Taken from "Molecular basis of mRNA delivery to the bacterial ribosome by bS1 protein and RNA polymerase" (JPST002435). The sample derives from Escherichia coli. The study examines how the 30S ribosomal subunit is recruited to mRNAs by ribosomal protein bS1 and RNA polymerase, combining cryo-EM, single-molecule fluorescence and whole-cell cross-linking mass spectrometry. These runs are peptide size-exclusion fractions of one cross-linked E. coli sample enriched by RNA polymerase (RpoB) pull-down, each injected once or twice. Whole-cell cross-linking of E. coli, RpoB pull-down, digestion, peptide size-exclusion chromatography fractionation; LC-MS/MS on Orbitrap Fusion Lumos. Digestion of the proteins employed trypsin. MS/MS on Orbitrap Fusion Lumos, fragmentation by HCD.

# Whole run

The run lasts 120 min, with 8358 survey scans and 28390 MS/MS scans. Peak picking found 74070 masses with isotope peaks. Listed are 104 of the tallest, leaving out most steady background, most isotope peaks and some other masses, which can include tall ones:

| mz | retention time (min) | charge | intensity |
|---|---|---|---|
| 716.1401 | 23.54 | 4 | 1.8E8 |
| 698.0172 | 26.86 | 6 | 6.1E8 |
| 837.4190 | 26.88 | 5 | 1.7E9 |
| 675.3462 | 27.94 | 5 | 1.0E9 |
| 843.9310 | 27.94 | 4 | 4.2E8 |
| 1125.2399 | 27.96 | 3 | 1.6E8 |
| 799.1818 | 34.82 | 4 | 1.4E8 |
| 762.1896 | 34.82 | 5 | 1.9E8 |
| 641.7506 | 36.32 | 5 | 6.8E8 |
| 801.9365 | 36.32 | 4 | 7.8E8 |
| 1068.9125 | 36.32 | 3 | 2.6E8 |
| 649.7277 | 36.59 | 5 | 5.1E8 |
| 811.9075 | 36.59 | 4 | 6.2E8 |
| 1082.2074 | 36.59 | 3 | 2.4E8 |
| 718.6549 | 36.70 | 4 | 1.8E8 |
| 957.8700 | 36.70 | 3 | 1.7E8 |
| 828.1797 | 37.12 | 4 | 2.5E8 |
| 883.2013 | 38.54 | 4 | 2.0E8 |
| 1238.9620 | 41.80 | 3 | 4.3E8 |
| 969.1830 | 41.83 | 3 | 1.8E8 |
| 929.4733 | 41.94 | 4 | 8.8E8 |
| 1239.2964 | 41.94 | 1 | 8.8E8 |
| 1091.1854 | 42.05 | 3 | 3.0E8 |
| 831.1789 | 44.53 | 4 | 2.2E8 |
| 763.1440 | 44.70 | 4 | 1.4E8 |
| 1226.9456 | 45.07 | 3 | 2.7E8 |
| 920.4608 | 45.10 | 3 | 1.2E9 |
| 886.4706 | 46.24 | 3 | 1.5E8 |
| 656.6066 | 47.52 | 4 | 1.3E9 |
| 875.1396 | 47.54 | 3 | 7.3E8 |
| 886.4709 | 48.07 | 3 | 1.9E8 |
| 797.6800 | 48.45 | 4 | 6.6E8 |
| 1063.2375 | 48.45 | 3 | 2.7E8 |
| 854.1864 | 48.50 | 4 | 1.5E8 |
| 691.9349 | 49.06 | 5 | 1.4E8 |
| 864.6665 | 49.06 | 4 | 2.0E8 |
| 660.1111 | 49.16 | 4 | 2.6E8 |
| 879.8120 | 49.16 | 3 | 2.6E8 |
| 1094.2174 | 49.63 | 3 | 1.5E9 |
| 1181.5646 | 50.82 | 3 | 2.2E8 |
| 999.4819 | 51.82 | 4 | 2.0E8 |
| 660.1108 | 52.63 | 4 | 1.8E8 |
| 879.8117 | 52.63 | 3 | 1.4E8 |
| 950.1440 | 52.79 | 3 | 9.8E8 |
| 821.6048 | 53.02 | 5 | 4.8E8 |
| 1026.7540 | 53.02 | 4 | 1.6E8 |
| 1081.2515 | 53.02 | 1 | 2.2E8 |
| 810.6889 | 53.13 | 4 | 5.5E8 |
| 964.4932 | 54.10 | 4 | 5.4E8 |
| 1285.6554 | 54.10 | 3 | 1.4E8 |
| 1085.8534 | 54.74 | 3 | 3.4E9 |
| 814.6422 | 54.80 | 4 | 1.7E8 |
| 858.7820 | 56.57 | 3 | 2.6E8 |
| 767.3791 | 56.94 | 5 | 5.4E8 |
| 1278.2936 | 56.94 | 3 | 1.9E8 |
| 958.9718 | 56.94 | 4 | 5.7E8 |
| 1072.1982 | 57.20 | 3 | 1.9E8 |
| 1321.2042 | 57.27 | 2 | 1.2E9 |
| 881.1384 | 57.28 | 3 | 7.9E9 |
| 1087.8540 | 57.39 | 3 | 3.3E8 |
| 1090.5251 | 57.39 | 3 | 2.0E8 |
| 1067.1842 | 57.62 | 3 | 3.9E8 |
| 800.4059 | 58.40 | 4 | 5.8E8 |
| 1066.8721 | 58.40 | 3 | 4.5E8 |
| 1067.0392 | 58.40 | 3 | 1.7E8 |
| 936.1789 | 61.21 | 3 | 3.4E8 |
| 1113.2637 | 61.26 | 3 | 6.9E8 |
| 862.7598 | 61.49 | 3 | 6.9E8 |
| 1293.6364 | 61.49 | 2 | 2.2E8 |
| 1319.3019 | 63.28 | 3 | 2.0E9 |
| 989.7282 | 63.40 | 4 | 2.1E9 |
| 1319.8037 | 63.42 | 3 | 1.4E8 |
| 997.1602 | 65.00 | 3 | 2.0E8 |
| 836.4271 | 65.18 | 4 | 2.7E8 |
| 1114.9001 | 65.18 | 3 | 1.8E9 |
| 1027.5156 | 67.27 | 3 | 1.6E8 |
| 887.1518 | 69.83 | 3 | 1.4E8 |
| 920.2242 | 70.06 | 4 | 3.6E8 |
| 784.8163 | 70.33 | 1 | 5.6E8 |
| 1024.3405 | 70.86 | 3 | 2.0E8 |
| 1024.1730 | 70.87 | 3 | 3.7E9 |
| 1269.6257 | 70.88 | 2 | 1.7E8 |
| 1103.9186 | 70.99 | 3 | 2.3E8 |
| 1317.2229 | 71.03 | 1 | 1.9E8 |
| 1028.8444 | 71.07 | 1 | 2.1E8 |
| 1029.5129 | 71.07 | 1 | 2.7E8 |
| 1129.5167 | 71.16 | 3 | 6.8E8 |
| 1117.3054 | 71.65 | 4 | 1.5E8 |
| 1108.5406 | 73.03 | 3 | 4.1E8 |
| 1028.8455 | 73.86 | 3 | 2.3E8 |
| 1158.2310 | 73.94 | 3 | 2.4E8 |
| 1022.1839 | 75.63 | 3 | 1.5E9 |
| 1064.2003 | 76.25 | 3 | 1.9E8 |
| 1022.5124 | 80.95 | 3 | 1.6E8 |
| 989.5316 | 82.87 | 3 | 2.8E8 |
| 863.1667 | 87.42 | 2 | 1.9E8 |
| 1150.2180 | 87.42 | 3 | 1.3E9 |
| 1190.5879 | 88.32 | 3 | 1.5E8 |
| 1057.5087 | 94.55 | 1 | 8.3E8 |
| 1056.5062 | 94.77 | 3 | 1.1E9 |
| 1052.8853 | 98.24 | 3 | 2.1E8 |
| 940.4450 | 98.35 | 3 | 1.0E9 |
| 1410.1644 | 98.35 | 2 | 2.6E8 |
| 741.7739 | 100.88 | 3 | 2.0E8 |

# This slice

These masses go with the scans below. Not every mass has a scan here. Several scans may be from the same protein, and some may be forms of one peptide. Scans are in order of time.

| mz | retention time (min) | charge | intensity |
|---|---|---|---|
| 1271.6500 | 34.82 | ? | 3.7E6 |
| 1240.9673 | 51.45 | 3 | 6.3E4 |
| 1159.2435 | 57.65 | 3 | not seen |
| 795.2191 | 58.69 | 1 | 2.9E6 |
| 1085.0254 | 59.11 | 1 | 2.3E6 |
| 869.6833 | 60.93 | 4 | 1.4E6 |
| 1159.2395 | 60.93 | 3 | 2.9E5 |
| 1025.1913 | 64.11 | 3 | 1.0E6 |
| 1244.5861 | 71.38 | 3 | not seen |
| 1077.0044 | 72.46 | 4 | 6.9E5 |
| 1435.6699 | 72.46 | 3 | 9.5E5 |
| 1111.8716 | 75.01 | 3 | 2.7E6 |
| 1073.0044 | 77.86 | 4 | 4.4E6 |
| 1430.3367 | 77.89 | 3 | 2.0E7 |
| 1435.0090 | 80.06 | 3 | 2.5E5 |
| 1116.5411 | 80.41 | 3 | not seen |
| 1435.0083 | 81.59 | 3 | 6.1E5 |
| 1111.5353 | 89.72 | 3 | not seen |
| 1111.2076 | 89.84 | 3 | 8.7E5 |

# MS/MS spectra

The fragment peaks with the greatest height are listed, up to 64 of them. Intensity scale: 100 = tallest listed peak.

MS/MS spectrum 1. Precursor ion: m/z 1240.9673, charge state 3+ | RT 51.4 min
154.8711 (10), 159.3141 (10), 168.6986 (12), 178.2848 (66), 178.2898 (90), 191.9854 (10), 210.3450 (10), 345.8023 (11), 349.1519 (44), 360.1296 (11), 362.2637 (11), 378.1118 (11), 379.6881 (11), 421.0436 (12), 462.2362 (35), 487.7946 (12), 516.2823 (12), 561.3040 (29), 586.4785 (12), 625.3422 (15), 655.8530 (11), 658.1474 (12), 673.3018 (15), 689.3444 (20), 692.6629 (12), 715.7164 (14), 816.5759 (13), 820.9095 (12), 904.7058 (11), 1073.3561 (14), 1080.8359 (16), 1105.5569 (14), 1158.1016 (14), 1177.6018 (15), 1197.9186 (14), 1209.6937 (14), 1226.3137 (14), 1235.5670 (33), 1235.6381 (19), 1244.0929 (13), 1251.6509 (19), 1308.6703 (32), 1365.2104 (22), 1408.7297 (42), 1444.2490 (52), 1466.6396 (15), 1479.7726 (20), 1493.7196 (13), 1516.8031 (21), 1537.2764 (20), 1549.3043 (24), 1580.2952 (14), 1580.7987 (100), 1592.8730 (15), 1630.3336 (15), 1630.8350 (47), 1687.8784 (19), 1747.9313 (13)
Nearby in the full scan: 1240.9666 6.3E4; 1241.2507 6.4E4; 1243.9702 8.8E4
Peak identities: [(689.3444, "y6"), (1251.6509, "y23++"), (1308.6703, "y24++"), (1365.2104, "y25++"), (1408.7297, "y26++"), (1444.2490, "y27++"), (1479.7726, "y28++"), (1537.2764, "y29++"), (1580.7987, "y30++"), (1630.3336, "y31++"), (349.1519, "b3"), (462.2362, "b4"), (561.3040, "b5"), (1105.5569, "b11"), (1630.8350, "y31++ iso1")]
Call: GYQLVSDAASLNSVTEAN(deam)QQKPLLGLFADGNM(ox)PVR (prob. 0.10) or GYQLVSDAASLN(deam)SVTEANQQKPLLGLFADGNM(ox)PVR (prob. 0.10) or GYQLVSDAASLNSVTEANQQKPLLGLFADGN(deam)M(ox)PVR (prob. 0.10)

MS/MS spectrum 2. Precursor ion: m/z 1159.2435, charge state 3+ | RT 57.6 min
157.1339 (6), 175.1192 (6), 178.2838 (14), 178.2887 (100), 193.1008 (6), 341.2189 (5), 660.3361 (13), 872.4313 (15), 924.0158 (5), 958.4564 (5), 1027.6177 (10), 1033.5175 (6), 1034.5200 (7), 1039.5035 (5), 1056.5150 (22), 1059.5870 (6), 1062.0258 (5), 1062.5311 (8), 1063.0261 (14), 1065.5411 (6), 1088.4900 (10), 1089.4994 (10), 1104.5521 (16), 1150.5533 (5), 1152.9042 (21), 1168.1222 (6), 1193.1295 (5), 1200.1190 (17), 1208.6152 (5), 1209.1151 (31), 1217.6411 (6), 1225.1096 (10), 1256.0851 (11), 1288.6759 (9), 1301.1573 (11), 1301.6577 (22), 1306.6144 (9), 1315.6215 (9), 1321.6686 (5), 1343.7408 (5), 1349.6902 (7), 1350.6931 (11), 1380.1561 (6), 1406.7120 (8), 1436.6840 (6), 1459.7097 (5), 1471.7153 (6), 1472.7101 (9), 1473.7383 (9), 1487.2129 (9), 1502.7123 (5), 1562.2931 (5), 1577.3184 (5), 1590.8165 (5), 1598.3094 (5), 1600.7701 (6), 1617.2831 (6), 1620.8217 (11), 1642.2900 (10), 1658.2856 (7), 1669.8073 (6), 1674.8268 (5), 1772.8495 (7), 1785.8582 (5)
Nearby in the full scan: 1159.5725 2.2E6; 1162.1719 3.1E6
Peak identities: [(660.3361, "y5"), (1033.5175, "y8"), (1104.5521, "y9"), (1217.6411, "y10"), (1288.6759, "y11"), (1473.7383, "y13"), (1620.8217, "y14"), (1256.0851, "y22++"), (1306.6144, "y23++"), (1380.1561, "y24++"), (1436.6840, "y25++"), (1487.2129, "y26++"), (1617.2831, "y28++"), (1669.8073, "b15"), (1349.6902, "b12-NH3"), (1034.5200, "y8 iso1"), (1350.6931, "b12-NH3 iso1")]
Call: KNFITLFTGNETSDTWFNAAIAMNKPWSE(me)K (prob. 0.35)

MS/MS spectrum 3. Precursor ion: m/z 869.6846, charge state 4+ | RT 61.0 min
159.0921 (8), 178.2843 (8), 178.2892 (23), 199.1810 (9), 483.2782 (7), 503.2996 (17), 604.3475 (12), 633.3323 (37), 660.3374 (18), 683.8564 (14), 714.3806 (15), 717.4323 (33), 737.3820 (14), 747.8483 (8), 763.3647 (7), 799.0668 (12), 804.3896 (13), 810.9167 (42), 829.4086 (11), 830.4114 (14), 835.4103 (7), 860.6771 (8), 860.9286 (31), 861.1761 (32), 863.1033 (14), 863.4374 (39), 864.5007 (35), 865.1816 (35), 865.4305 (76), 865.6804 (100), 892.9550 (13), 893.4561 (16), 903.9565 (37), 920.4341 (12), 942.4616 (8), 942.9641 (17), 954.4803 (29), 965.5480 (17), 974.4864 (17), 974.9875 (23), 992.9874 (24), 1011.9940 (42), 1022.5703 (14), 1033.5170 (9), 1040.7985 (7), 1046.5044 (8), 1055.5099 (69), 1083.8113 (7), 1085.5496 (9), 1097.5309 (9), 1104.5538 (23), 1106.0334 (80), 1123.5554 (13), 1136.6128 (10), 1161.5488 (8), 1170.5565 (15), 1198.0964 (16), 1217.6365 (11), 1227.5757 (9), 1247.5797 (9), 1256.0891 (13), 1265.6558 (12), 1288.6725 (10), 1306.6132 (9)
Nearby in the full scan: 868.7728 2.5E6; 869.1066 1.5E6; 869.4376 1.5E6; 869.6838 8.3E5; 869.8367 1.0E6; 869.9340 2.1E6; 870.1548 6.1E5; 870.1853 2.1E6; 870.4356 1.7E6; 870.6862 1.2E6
Peak identities: [(660.3374, "y5"), (1033.5170, "y8"), (1104.5538, "y9"), (1217.6365, "y10"), (1288.6725, "y11"), (737.3820, "y13++"), (810.9167, "y14++"), (903.9565, "y15++"), (954.4803, "y16++"), (1011.9940, "y17++"), (1055.5099, "y18++"), (1106.0334, "y19++"), (1170.5565, "y20++"), (1227.5757, "y21++"), (1256.0891, "y22++"), (1306.6132, "y23++"), (920.4341, "y24+++"), (503.2996, "b4"), (604.3475, "b5"), (717.4323, "b6"), (864.5007, "b7"), (965.5480, "b8"), (483.2782, "b8++"), (1022.5703, "b9"), (1136.6128, "b10"), (1265.6558, "b11"), (633.3323, "b11++"), (683.8564, "b12++"), (835.4103, "b15++"), (1046.5044, "y18-H2O++"), (1097.5309, "y19-NH3++"), (1161.5488, "y20-H2O++"), (1247.5797, "y22-NH3++"), (992.9874, "b17-H2O++"), (865.1816, "prec-H2O++++"), (865.4305, "prec-NH3++++"), (159.0921, "imm. W"), (865.6804, "prec-NH3++++ iso1")]
Call: KNFITLFTGNETSDTWFNAAIAMNKPWSE(me)K (prob. 0.85)

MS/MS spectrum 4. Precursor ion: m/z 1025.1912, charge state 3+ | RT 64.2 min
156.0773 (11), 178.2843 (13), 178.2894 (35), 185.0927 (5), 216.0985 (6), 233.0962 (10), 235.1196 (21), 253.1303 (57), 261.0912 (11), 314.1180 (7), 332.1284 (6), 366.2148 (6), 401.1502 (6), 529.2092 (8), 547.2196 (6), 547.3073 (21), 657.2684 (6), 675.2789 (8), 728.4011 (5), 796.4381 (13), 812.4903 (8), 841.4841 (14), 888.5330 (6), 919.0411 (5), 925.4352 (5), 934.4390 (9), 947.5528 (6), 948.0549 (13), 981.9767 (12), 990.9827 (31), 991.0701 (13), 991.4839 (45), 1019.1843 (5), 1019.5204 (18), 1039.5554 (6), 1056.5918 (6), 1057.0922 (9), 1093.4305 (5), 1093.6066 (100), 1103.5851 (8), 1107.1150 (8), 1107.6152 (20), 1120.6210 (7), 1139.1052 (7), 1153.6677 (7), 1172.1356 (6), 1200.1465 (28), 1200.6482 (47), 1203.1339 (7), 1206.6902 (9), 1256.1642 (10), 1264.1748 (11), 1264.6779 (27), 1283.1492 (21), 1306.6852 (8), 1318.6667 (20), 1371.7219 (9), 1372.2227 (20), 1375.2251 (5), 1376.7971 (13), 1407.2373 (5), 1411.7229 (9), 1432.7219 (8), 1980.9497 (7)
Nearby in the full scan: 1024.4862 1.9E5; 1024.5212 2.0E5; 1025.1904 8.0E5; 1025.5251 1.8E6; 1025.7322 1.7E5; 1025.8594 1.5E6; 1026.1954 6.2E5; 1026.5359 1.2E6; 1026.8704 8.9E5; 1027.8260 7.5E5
Peak identities: [(156.0773, "y1"), (253.1303, "y2"), (366.2148, "y3"), (796.4381, "y7"), (1093.6066, "y10"), (547.3073, "y10++"), (1206.6902, "y11"), (1376.7971, "y13"), (919.0411, "y17++"), (947.5528, "y18++"), (991.0701, "y19++"), (1056.5918, "y20++"), (1107.1150, "y21++"), (1200.1465, "y23++"), (1264.1748, "y24++"), (1371.7219, "y26++"), (1407.2373, "y27++"), (261.0912, "b2"), (332.1284, "b3"), (547.2196, "b5"), (675.2789, "b6"), (1093.4305, "b10"), (934.4390, "b18++"), (1980.9497, "b19"), (990.9827, "b19++"), (235.1196, "y2-H2O"), (314.1180, "b3-H2O"), (401.1502, "b4-H2O"), (529.2092, "b5-H2O"), (657.2684, "b6-H2O"), (925.4352, "b18-H2O++"), (981.9767, "b19-H2O++"), (233.0962, "a2"), (1019.1843, "prec-H2O+++"), (1019.5204, "prec-NH3+++"), (216.0985, "internal-SQ"), (948.0549, "y18++ iso1"), (991.4839, "b19++ iso1"), (1057.0922, "y20++ iso1"), (1107.6152, "y21++ iso1"), (1200.6482, "y23++ iso1"), (1264.6779, "y24++ iso1"), (1372.2227, "y26++ iso1")]
Call: EMASQQGETMSGPLHIGLIPTVGPYLLPH (prob. 0.99)

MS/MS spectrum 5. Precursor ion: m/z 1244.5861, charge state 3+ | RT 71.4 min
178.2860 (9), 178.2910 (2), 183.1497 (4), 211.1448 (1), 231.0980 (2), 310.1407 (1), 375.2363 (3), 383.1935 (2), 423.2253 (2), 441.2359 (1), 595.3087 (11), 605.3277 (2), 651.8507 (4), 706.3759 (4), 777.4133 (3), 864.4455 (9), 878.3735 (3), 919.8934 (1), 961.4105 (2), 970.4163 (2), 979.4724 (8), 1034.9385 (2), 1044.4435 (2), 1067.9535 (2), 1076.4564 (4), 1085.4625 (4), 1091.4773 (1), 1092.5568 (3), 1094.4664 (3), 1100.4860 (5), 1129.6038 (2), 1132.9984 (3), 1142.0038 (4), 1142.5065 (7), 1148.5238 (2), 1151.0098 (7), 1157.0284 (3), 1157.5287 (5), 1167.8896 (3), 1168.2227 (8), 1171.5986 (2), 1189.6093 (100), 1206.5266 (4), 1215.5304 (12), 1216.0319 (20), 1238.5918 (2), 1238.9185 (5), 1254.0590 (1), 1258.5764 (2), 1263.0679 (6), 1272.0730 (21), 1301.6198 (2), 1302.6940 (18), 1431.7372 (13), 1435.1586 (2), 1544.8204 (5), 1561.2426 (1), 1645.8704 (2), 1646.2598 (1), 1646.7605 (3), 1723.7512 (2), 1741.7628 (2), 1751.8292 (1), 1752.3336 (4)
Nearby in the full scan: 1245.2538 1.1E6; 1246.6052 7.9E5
Peak identities: [(375.2363, "y3"), (605.3277, "y5"), (706.3759, "y6"), (777.4133, "y7"), (864.4455, "y8"), (979.4724, "y9"), (1092.5568, "y10"), (1189.6093, "y11"), (595.3087, "y11++"), (1302.6940, "y12"), (651.8507, "y12++"), (1431.7372, "y13"), (1544.8204, "y14"), (1645.8704, "y15"), (1646.2598, "y30++"), (1167.8896, "y32+++"), (231.0980, "b2"), (441.2359, "b4"), (1741.7628, "b16"), (1094.4664, "b20++"), (1151.0098, "b21++"), (1215.5304, "b22++"), (1272.0730, "b23++"), (1171.5986, "y11-H2O"), (310.1407, "b3-H2O"), (423.2253, "b4-H2O"), (1723.7512, "b16-H2O"), (1034.9385, "b19-H2O++"), (1085.4625, "b20-H2O++"), (1142.0038, "b21-H2O++"), (1206.5266, "b22-H2O++"), (1263.0679, "b23-H2O++"), (1238.5918, "prec-H2O+++"), (1238.9185, "prec-NH3+++"), (183.1497, "internal-PI-CO"), (211.1448, "internal-PI"), (383.1935, "internal-PIGD"), (1142.5065, "b21-H2O++ iso1"), (1168.2227, "y32+++ iso1"), (1216.0319, "b22++ iso1"), (1646.7605, "y30++ iso1")]
Call: ETPIGDDEDSHLGDFIEDTTLELPLDSATTESLR (prob. 0.90)

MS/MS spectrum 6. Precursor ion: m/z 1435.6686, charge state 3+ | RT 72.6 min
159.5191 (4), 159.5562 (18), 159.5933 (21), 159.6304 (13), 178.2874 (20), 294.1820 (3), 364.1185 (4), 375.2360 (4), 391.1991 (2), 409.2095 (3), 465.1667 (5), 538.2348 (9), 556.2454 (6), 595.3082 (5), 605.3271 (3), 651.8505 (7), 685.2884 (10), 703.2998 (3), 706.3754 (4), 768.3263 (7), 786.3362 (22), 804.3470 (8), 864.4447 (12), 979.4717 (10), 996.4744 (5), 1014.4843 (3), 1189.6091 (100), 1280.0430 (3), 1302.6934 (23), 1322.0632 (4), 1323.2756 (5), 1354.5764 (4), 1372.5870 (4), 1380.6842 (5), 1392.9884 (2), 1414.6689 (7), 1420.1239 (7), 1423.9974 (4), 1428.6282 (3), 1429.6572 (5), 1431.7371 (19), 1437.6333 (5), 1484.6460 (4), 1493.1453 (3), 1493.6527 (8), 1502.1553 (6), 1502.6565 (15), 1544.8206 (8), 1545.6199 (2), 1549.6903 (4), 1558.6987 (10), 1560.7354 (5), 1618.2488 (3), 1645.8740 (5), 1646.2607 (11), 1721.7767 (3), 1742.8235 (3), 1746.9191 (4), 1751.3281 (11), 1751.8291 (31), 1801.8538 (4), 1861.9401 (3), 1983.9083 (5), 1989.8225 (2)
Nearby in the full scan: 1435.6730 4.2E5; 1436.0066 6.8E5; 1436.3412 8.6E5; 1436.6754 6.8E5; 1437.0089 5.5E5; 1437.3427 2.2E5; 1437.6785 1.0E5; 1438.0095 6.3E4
Relative to scan 5, this peptide measures about 573.25 Da heavier. The peaks in common include that scan's y11, y11++, y12, y12++, y13, y14, y15 and y30++. Shifted by that mass, divided by the ion's charge: that scan's b2 to 804.3470 (b7 here), b4 to 1014.4843 (b9 here), b21++ to 1437.6333 (b26++ here), b22++ to 1502.1553 (b27++ here), b23++ to 1558.6987 (b28++ here).
Peak identities: [(375.2360, "y3"), (605.3271, "y5"), (706.3754, "y6"), (864.4447, "y8"), (979.4717, "y9"), (1189.6091, "y11"), (595.3082, "y11++"), (1302.6934, "y12"), (651.8505, "y12++"), (1431.7371, "y13"), (1544.8206, "y14"), (1645.8740, "y15"), (1746.9191, "y16"), (1861.9401, "y17"), (1380.6842, "y25++"), (1646.2607, "y30++"), (1751.3281, "y32++"), (1801.8538, "y33++"), (703.2998, "b6"), (804.3470, "b7"), (1014.4843, "b9"), (1545.6199, "b14"), (1280.0430, "b23++"), (1437.6333, "b26++"), (1502.1553, "b27++"), (1558.6987, "b28++"), (1742.8235, "y32-NH3++"), (409.2095, "b4-H2O"), (556.2454, "b5-H2O"), (685.2884, "b6-H2O"), (786.3362, "b7-H2O"), (996.4744, "b9-H2O"), (1428.6282, "b26-H2O++"), (1493.1453, "b27-H2O++"), (1549.6903, "b28-H2O++"), (1429.6572, "prec-H2O+++"), (364.1185, "internal-SM(ox)E"), (465.1667, "internal-SM(ox)ET"), (1493.6527, "b27-H2O++ iso1"), (1502.6565, "b27++ iso1"), (1751.8291, "y32++ iso1")]
Call: EPISM(ox)ETPIGDDEDSHLGDFIEDTTLELPLDSATTESLR (prob. 0.90)

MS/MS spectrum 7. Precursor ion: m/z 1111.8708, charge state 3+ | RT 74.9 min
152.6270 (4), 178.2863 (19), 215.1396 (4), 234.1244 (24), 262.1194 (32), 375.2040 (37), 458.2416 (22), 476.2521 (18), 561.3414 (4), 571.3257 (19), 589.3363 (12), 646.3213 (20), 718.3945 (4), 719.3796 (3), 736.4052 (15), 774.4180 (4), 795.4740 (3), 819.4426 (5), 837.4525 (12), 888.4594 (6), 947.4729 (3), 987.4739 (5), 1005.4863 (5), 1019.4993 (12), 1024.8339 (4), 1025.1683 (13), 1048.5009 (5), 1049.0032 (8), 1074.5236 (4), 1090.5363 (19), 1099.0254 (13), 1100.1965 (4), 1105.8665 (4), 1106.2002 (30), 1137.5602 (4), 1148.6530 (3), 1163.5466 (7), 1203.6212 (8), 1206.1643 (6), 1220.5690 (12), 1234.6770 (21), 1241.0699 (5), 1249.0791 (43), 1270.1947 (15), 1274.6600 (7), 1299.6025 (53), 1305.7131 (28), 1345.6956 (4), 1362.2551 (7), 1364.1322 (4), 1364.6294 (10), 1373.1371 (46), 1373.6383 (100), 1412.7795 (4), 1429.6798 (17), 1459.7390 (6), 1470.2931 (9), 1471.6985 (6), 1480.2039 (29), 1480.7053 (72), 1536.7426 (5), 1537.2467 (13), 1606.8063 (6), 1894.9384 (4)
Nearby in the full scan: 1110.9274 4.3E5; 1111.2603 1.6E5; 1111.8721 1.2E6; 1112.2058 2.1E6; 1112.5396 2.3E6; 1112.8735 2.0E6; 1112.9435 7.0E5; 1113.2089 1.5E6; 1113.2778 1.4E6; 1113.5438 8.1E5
Peak identities: [(646.3213, "y5"), (774.4180, "y6"), (888.4594, "y7"), (1019.4993, "y8"), (1090.5363, "y9"), (1203.6212, "y10"), (1274.6600, "y11"), (1345.6956, "y12"), (1459.7390, "y13"), (1606.8063, "y14"), (947.4729, "y16++"), (1048.5009, "y18++"), (1099.0254, "y19++"), (1163.5466, "y20++"), (1220.5690, "y21++"), (1249.0791, "y22++"), (1299.6025, "y23++"), (1373.1371, "y24++"), (1429.6798, "y25++"), (1480.2039, "y26++"), (1536.7426, "y27++"), (1024.8339, "y27+++"), (262.1194, "b2"), (375.2040, "b3"), (476.2521, "b4"), (589.3363, "b5"), (736.4052, "b6"), (837.4525, "b7"), (1137.5602, "b10"), (1364.1322, "y24-H2O++"), (1364.6294, "y24-NH3++"), (1471.6985, "y26-NH3++"), (458.2416, "b4-H2O"), (571.3257, "b5-H2O"), (718.3945, "b6-H2O"), (719.3796, "b6-NH3"), (819.4426, "b7-H2O"), (234.1244, "a2"), (561.3414, "a5"), (1105.8665, "prec-H2O+++"), (1106.2002, "prec-NH3+++"), (215.1396, "internal-IT"), (1025.1683, "y27+++ iso1"), (1049.0032, "y18++ iso1"), (1373.6383, "y24++ iso1"), (1480.7053, "y26++ iso1"), (1537.2467, "y27++ iso1")]
Call: NFITLFTGNETSDTWFNAAIAMNKPWSEK (prob. 0.99)

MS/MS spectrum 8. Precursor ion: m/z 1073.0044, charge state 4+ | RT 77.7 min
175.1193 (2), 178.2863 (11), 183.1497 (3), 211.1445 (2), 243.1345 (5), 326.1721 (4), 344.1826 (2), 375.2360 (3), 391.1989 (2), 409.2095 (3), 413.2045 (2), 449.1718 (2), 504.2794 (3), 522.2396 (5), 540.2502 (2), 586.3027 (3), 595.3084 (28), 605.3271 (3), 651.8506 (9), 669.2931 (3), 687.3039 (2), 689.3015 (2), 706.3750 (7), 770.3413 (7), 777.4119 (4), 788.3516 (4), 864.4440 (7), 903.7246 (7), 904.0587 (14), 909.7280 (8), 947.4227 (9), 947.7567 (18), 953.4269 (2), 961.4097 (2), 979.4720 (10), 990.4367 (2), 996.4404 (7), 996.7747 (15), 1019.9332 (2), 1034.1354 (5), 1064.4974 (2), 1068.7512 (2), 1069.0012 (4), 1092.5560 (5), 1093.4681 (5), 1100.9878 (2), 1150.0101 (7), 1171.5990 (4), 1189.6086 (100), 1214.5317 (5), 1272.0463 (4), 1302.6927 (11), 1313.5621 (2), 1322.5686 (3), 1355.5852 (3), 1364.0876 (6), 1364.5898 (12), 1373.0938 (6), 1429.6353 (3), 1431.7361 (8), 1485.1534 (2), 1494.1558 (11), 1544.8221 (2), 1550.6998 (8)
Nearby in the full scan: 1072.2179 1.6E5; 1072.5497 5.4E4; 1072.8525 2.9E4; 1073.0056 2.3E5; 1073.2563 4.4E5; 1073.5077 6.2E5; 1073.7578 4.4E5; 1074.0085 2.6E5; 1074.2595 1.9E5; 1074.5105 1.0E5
Against scan 6, the neutral mass is about 16.00 Da lighter. The peaks in common include scan 6's y8, y9, y11, y11++, y12, y12++, y13 and y14. Moved by the same mass, divided by the ion's charge: that scan's b6 to 687.3039, b7 to 788.3516, b23++ to 1272.0463, b26++ to 1429.6353, b27++ to 1494.1558.
Peak identities: [(175.1193, "y1"), (375.2360, "y3"), (504.2794, "y4"), (605.3271, "y5"), (706.3750, "y6"), (777.4119, "y7"), (864.4440, "y8"), (979.4720, "y9"), (1092.5560, "y10"), (1189.6086, "y11"), (595.3084, "y11++"), (1302.6927, "y12"), (651.8506, "y12++"), (1431.7361, "y13"), (1544.8221, "y14"), (687.3039, "b6"), (788.3516, "b7"), (1019.9332, "b19++"), (1093.4681, "b20++"), (1150.0101, "b21++"), (1214.5317, "b22++"), (1272.0463, "b23++"), (1322.5686, "b24++"), (1373.0938, "b25++"), (1429.6353, "b26++"), (1494.1558, "b27++"), (1550.6998, "b28++"), (1171.5990, "y11-H2O"), (586.3027, "y11-H2O++"), (409.2095, "b4-H2O"), (540.2502, "b5-H2O"), (669.2931, "b6-H2O"), (770.3413, "b7-H2O"), (1313.5621, "b24-H2O++"), (1364.0876, "b25-H2O++"), (1485.1534, "b27-H2O++"), (1068.7512, "prec-NH3++++"), (183.1497, "internal-PI-CO"), (211.1445, "internal-PI"), (243.1345, "internal-IE"), (326.1721, "internal-PLD"), (344.1826, "internal-TLE"), (413.2045, "internal-PLDS"), (449.1718, "internal-SMET"), (1069.0012, "prec-NH3++++ iso1"), (1364.5898, "b25-H2O++ iso1")]
Call: EPISMETPIGDDEDSHLGDFIEDTTLELPLDSATTESLR (prob. 0.98)

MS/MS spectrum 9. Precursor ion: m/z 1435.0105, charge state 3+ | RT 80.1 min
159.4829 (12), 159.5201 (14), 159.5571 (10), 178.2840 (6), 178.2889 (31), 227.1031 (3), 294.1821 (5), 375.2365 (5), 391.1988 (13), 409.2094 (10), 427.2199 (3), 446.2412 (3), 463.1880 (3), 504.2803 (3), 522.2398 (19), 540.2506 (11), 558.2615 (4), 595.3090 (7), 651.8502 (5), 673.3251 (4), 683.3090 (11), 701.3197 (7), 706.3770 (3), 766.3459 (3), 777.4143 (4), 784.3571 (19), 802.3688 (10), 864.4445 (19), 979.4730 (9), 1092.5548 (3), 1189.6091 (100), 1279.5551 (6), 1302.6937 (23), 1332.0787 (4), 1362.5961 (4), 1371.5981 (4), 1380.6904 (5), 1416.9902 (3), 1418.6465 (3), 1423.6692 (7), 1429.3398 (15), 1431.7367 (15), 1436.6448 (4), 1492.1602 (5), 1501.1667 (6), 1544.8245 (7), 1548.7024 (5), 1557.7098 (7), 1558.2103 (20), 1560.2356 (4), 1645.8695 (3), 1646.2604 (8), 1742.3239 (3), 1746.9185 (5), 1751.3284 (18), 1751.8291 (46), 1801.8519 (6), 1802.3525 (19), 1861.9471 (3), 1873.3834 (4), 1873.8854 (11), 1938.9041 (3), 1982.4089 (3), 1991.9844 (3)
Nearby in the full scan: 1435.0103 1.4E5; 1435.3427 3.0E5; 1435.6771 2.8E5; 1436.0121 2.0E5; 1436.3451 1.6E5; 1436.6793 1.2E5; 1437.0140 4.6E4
Relative to scan 8, this peptide measures about 14.02 Da heavier. Recurring here: scan 8's y9, y10, y11, y11++, y12, y12++, y13 and y14. Shifted by that mass, divided by the ion's charge: scan 8's b6 to 701.3197, b7 to 802.3688, b26++ to 1436.6448, b27++ to 1501.1667, b28++ to 1557.7098.
Peak identities: [(375.2365, "y3"), (504.2803, "y4"), (706.3770, "y6"), (777.4143, "y7"), (864.4445, "y8"), (979.4730, "y9"), (1092.5548, "y10"), (1189.6091, "y11"), (595.3090, "y11++"), (1302.6937, "y12"), (651.8502, "y12++"), (1431.7367, "y13"), (1544.8245, "y14"), (1645.8695, "y15"), (1746.9185, "y16"), (1861.9471, "y17"), (1380.6904, "y25++"), (1560.2356, "y28++"), (1646.2604, "y30++"), (1751.3284, "y32++"), (1801.8519, "y33++"), (1873.3834, "y34++"), (1938.9041, "y35++"), (1982.4089, "y36++"), (227.1031, "b2"), (427.2199, "b4"), (558.2615, "b5"), (701.3197, "b6"), (802.3688, "b7"), (1436.6448, "b26++"), (1501.1667, "b27++"), (1557.7098, "b28++"), (1742.3239, "y32-H2O++"), (409.2094, "b4-H2O"), (540.2506, "b5-H2O"), (683.3090, "b6-H2O"), (784.3571, "b7-H2O"), (1492.1602, "b27-H2O++"), (1548.7024, "b28-H2O++"), (673.3251, "a6"), (1429.3398, "prec-NH3+++"), (463.1880, "internal-SME(me)T"), (1558.2103, "b28++ iso1"), (1751.8291, "y32++ iso1"), (1802.3525, "y33++ iso1"), (1873.8854, "y34++ iso1")]
Call: EPISME(me)TPIGDDEDSHLGDFIEDTTLELPLDSATTESLR (prob. 0.90)

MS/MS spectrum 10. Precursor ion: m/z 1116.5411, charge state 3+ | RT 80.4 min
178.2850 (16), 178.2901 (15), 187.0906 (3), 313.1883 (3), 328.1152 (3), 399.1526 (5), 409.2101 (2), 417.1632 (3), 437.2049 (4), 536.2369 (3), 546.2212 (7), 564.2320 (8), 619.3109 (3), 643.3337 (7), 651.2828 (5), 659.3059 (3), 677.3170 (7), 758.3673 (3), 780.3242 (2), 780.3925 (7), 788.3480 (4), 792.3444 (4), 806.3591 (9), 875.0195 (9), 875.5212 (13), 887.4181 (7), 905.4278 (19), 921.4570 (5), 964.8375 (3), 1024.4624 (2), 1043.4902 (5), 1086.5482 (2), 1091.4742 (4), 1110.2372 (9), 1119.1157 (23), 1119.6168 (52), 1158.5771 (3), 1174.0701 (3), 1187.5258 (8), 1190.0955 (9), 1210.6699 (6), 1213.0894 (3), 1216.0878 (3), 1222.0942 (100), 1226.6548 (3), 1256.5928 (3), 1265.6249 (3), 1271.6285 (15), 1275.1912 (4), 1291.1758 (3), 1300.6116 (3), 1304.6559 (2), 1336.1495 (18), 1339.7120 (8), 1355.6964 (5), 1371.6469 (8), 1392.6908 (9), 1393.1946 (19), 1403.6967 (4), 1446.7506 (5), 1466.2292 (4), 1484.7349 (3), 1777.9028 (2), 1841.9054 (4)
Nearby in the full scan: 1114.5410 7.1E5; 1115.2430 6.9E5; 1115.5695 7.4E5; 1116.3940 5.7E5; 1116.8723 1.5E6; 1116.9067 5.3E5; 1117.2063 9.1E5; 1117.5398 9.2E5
Peak identities: [(643.3337, "y5"), (780.3925, "y6"), (1024.4624, "y8"), (1187.5258, "y9"), (1300.6116, "y10"), (1371.6469, "y11"), (1484.7349, "y12"), (1841.9054, "y15"), (921.4570, "y15++"), (1043.4902, "y17++"), (1222.0942, "y20++"), (1271.6285, "y21++"), (1336.1495, "y22++"), (1392.6908, "y23++"), (1466.2292, "y24++"), (417.1632, "b4"), (564.2320, "b5"), (677.3170, "b6"), (806.3591, "b7"), (905.4278, "b8"), (1777.9028, "y15-CH4SO"), (1190.0955, "y20-CH4SO++"), (1213.0894, "y20-H2O++"), (328.1152, "b3-H2O"), (399.1526, "b4-H2O"), (546.2212, "b5-H2O"), (659.3059, "b6-H2O"), (788.3480, "b7-H2O"), (887.4181, "b8-H2O"), (536.2369, "a5"), (1393.1946, "y23++ iso1")]
Call: ESEAFIEVPLFDEPM(ox)LLAIYEDHPWANR (prob. 0.99)

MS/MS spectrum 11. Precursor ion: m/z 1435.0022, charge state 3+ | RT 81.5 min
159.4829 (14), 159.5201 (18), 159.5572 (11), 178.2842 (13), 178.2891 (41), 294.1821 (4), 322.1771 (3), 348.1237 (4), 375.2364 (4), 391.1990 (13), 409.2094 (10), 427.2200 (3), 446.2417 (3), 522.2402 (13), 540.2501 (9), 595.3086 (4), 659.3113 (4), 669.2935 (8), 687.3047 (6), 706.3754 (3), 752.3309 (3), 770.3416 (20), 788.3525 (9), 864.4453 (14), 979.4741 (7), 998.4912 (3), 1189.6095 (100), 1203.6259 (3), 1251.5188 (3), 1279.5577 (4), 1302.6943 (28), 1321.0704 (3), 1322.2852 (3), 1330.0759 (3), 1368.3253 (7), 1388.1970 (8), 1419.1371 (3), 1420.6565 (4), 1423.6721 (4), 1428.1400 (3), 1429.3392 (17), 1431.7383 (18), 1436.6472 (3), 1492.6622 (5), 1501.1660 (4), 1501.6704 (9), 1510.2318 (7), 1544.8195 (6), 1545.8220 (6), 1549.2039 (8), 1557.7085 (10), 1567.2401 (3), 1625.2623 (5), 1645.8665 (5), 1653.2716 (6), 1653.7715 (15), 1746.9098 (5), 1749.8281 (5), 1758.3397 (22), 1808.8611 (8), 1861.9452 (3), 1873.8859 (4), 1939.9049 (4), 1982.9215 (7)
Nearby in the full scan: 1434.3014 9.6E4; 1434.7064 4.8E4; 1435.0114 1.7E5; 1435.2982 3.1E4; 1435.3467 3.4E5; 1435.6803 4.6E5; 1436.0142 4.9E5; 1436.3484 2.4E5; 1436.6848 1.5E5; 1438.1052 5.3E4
Peak identities: no ion series assigned
Call: not identified

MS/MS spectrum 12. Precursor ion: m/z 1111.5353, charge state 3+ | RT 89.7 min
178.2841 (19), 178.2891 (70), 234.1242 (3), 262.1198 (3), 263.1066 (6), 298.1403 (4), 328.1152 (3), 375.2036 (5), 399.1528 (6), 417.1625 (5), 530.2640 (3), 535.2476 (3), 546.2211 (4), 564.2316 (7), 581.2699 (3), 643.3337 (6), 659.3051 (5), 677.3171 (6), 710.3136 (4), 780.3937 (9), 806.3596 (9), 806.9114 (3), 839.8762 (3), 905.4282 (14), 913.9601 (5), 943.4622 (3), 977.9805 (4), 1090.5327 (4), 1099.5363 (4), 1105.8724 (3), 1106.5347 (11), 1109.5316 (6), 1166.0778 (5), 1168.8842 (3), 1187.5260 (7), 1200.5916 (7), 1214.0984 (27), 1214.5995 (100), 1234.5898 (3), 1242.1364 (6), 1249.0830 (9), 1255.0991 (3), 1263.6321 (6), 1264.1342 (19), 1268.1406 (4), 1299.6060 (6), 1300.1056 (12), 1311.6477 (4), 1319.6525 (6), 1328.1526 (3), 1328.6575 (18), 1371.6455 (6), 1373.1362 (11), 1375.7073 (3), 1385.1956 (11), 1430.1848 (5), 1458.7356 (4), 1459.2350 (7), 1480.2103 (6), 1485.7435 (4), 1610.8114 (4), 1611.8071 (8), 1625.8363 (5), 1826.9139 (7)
Peak identities: no ion series assigned
Call: no peptide assigned

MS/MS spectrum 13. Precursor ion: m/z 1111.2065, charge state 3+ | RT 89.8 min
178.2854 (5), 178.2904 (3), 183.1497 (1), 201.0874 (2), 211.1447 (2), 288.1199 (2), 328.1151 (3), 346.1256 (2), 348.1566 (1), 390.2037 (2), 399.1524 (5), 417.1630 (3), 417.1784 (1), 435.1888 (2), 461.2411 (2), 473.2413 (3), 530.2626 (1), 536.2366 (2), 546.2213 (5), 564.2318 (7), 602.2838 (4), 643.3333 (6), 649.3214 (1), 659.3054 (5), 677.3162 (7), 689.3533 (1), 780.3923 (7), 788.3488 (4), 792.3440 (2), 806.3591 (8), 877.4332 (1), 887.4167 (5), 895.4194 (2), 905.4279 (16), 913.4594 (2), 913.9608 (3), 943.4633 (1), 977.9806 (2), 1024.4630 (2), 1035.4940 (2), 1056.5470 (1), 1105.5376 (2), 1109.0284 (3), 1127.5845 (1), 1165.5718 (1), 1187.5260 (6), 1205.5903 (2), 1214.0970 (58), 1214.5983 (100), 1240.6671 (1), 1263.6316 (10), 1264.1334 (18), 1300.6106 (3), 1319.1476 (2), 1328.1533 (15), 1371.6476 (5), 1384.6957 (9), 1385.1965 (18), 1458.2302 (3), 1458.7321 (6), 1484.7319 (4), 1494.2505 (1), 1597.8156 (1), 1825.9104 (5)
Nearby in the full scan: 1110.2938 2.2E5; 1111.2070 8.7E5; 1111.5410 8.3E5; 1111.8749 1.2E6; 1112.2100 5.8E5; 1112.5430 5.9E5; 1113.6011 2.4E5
Against scan 10, the neutral mass is about 16.00 Da lighter. Recurring here: that scan's b8, y5, y6, y8, y9, y10, y11 and y12. Shifted by that mass, divided by the ion's charge: that scan's y15 to 1825.9104, y15++ to 913.4594, y17++ to 1035.4940, y20++ to 1214.0970, y21++ to 1263.6316.
Peak identities: [(643.3333, "y5"), (780.3923, "y6"), (895.4194, "y7"), (1024.4630, "y8"), (1187.5260, "y9"), (1300.6106, "y10"), (1371.6476, "y11"), (1484.7319, "y12"), (1597.8156, "y13"), (1825.9104, "y15"), (913.4594, "y15++"), (977.9806, "y16++"), (1035.4940, "y17++"), (1109.0284, "y18++"), (1165.5718, "y19++"), (1214.0970, "y20++"), (1263.6316, "y21++"), (1328.1533, "y22++"), (1384.6957, "y23++"), (1458.2302, "y24++"), (346.1256, "b3"), (417.1630, "b4"), (564.2318, "b5"), (677.3162, "b6"), (806.3591, "b7"), (905.4279, "b8"), (1205.5903, "y20-NH3++"), (1319.1476, "y22-H2O++"), (328.1151, "b3-H2O"), (399.1524, "b4-H2O"), (546.2213, "b5-H2O"), (659.3054, "b6-H2O"), (788.3488, "b7-H2O"), (887.4167, "b8-H2O"), (536.2366, "a5"), (649.3214, "a6"), (877.4332, "a8"), (1105.5376, "prec-NH3+++"), (183.1497, "internal-PL-CO"), (201.0874, "internal-EA"), (211.1447, "internal-PL"), (288.1199, "internal-SEA"), (348.1566, "internal-EAF"), (390.2037, "internal-FIE"), (435.1888, "internal-SEAF"), (461.2411, "internal-EAFI"), (473.2413, "internal-PLFD"), (602.2838, "internal-PLFDE"), (913.9608, "y15++ iso1"), (1214.5983, "y20++ iso1"), (1264.1334, "y21++ iso1"), (1385.1965, "y23++ iso1"), (1458.7321, "y24++ iso1")]
Call: ESEAFIEVPLFDEPMLLAIYEDHPWANR (prob. 0.99)

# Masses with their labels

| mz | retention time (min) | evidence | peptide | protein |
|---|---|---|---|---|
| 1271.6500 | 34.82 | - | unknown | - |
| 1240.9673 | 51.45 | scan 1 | GYQLVSDAASLNSVTEAN(deam)QQKPLLGLFADGNM(ox)PVR (only a guess) | phoA, if the peptide is right |
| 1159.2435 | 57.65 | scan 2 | KNFITLFTGNETSDTWFNAAIAMNKPWSE(me)K (only a guess) | rpoD, if the peptide is right |
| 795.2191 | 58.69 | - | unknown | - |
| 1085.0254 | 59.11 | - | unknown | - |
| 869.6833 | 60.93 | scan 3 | KNFITLFTGNETSDTWFNAAIAMNKPWSE(me)K | rpoD |
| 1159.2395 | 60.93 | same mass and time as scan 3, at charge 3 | KNFITLFTGNETSDTWFNAAIAMNKPWSE(me)K | rpoD |
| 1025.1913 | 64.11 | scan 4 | EMASQQGETMSGPLHIGLIPTVGPYLLPH | oxyR |
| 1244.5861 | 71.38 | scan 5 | ETPIGDDEDSHLGDFIEDTTLELPLDSATTESLR | rpoD |
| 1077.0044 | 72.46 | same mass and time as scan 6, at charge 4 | EPISM(ox)ETPIGDDEDSHLGDFIEDTTLELPLDSATTESLR | rpoD |
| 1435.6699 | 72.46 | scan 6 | EPISM(ox)ETPIGDDEDSHLGDFIEDTTLELPLDSATTESLR | rpoD |
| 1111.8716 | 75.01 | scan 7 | NFITLFTGNETSDTWFNAAIAMNKPWSEK | rpoD |
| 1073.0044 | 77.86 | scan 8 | EPISMETPIGDDEDSHLGDFIEDTTLELPLDSATTESLR | rpoD |
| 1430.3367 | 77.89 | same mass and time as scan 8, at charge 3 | EPISMETPIGDDEDSHLGDFIEDTTLELPLDSATTESLR | rpoD |
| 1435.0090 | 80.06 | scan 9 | EPISME(me)TPIGDDEDSHLGDFIEDTTLELPLDSATTESLR | rpoD |
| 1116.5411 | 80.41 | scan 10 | ESEAFIEVPLFDEPM(ox)LLAIYEDHPWANR | oxyR |
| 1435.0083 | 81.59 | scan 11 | unknown | - |
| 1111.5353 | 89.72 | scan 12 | unknown | - |
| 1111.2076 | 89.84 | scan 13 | ESEAFIEVPLFDEPMLLAIYEDHPWANR | oxyR |

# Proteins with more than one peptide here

- Scans 3, 5, 6, 7, 8 and 9: 4 peptides of RNA polymerase sigma factor RpoD (rpoD, P00579). These scans cover residues 300-329 and 503-541 of its 613 residues. Scan 2 may belong here too.
- Scans 4, 10 and 13: 2 peptides of Hydrogen peroxide-inducible genes activator (oxyR, P0ACQ6). These scans cover residues 80-108 and 151-178 of its 305 residues.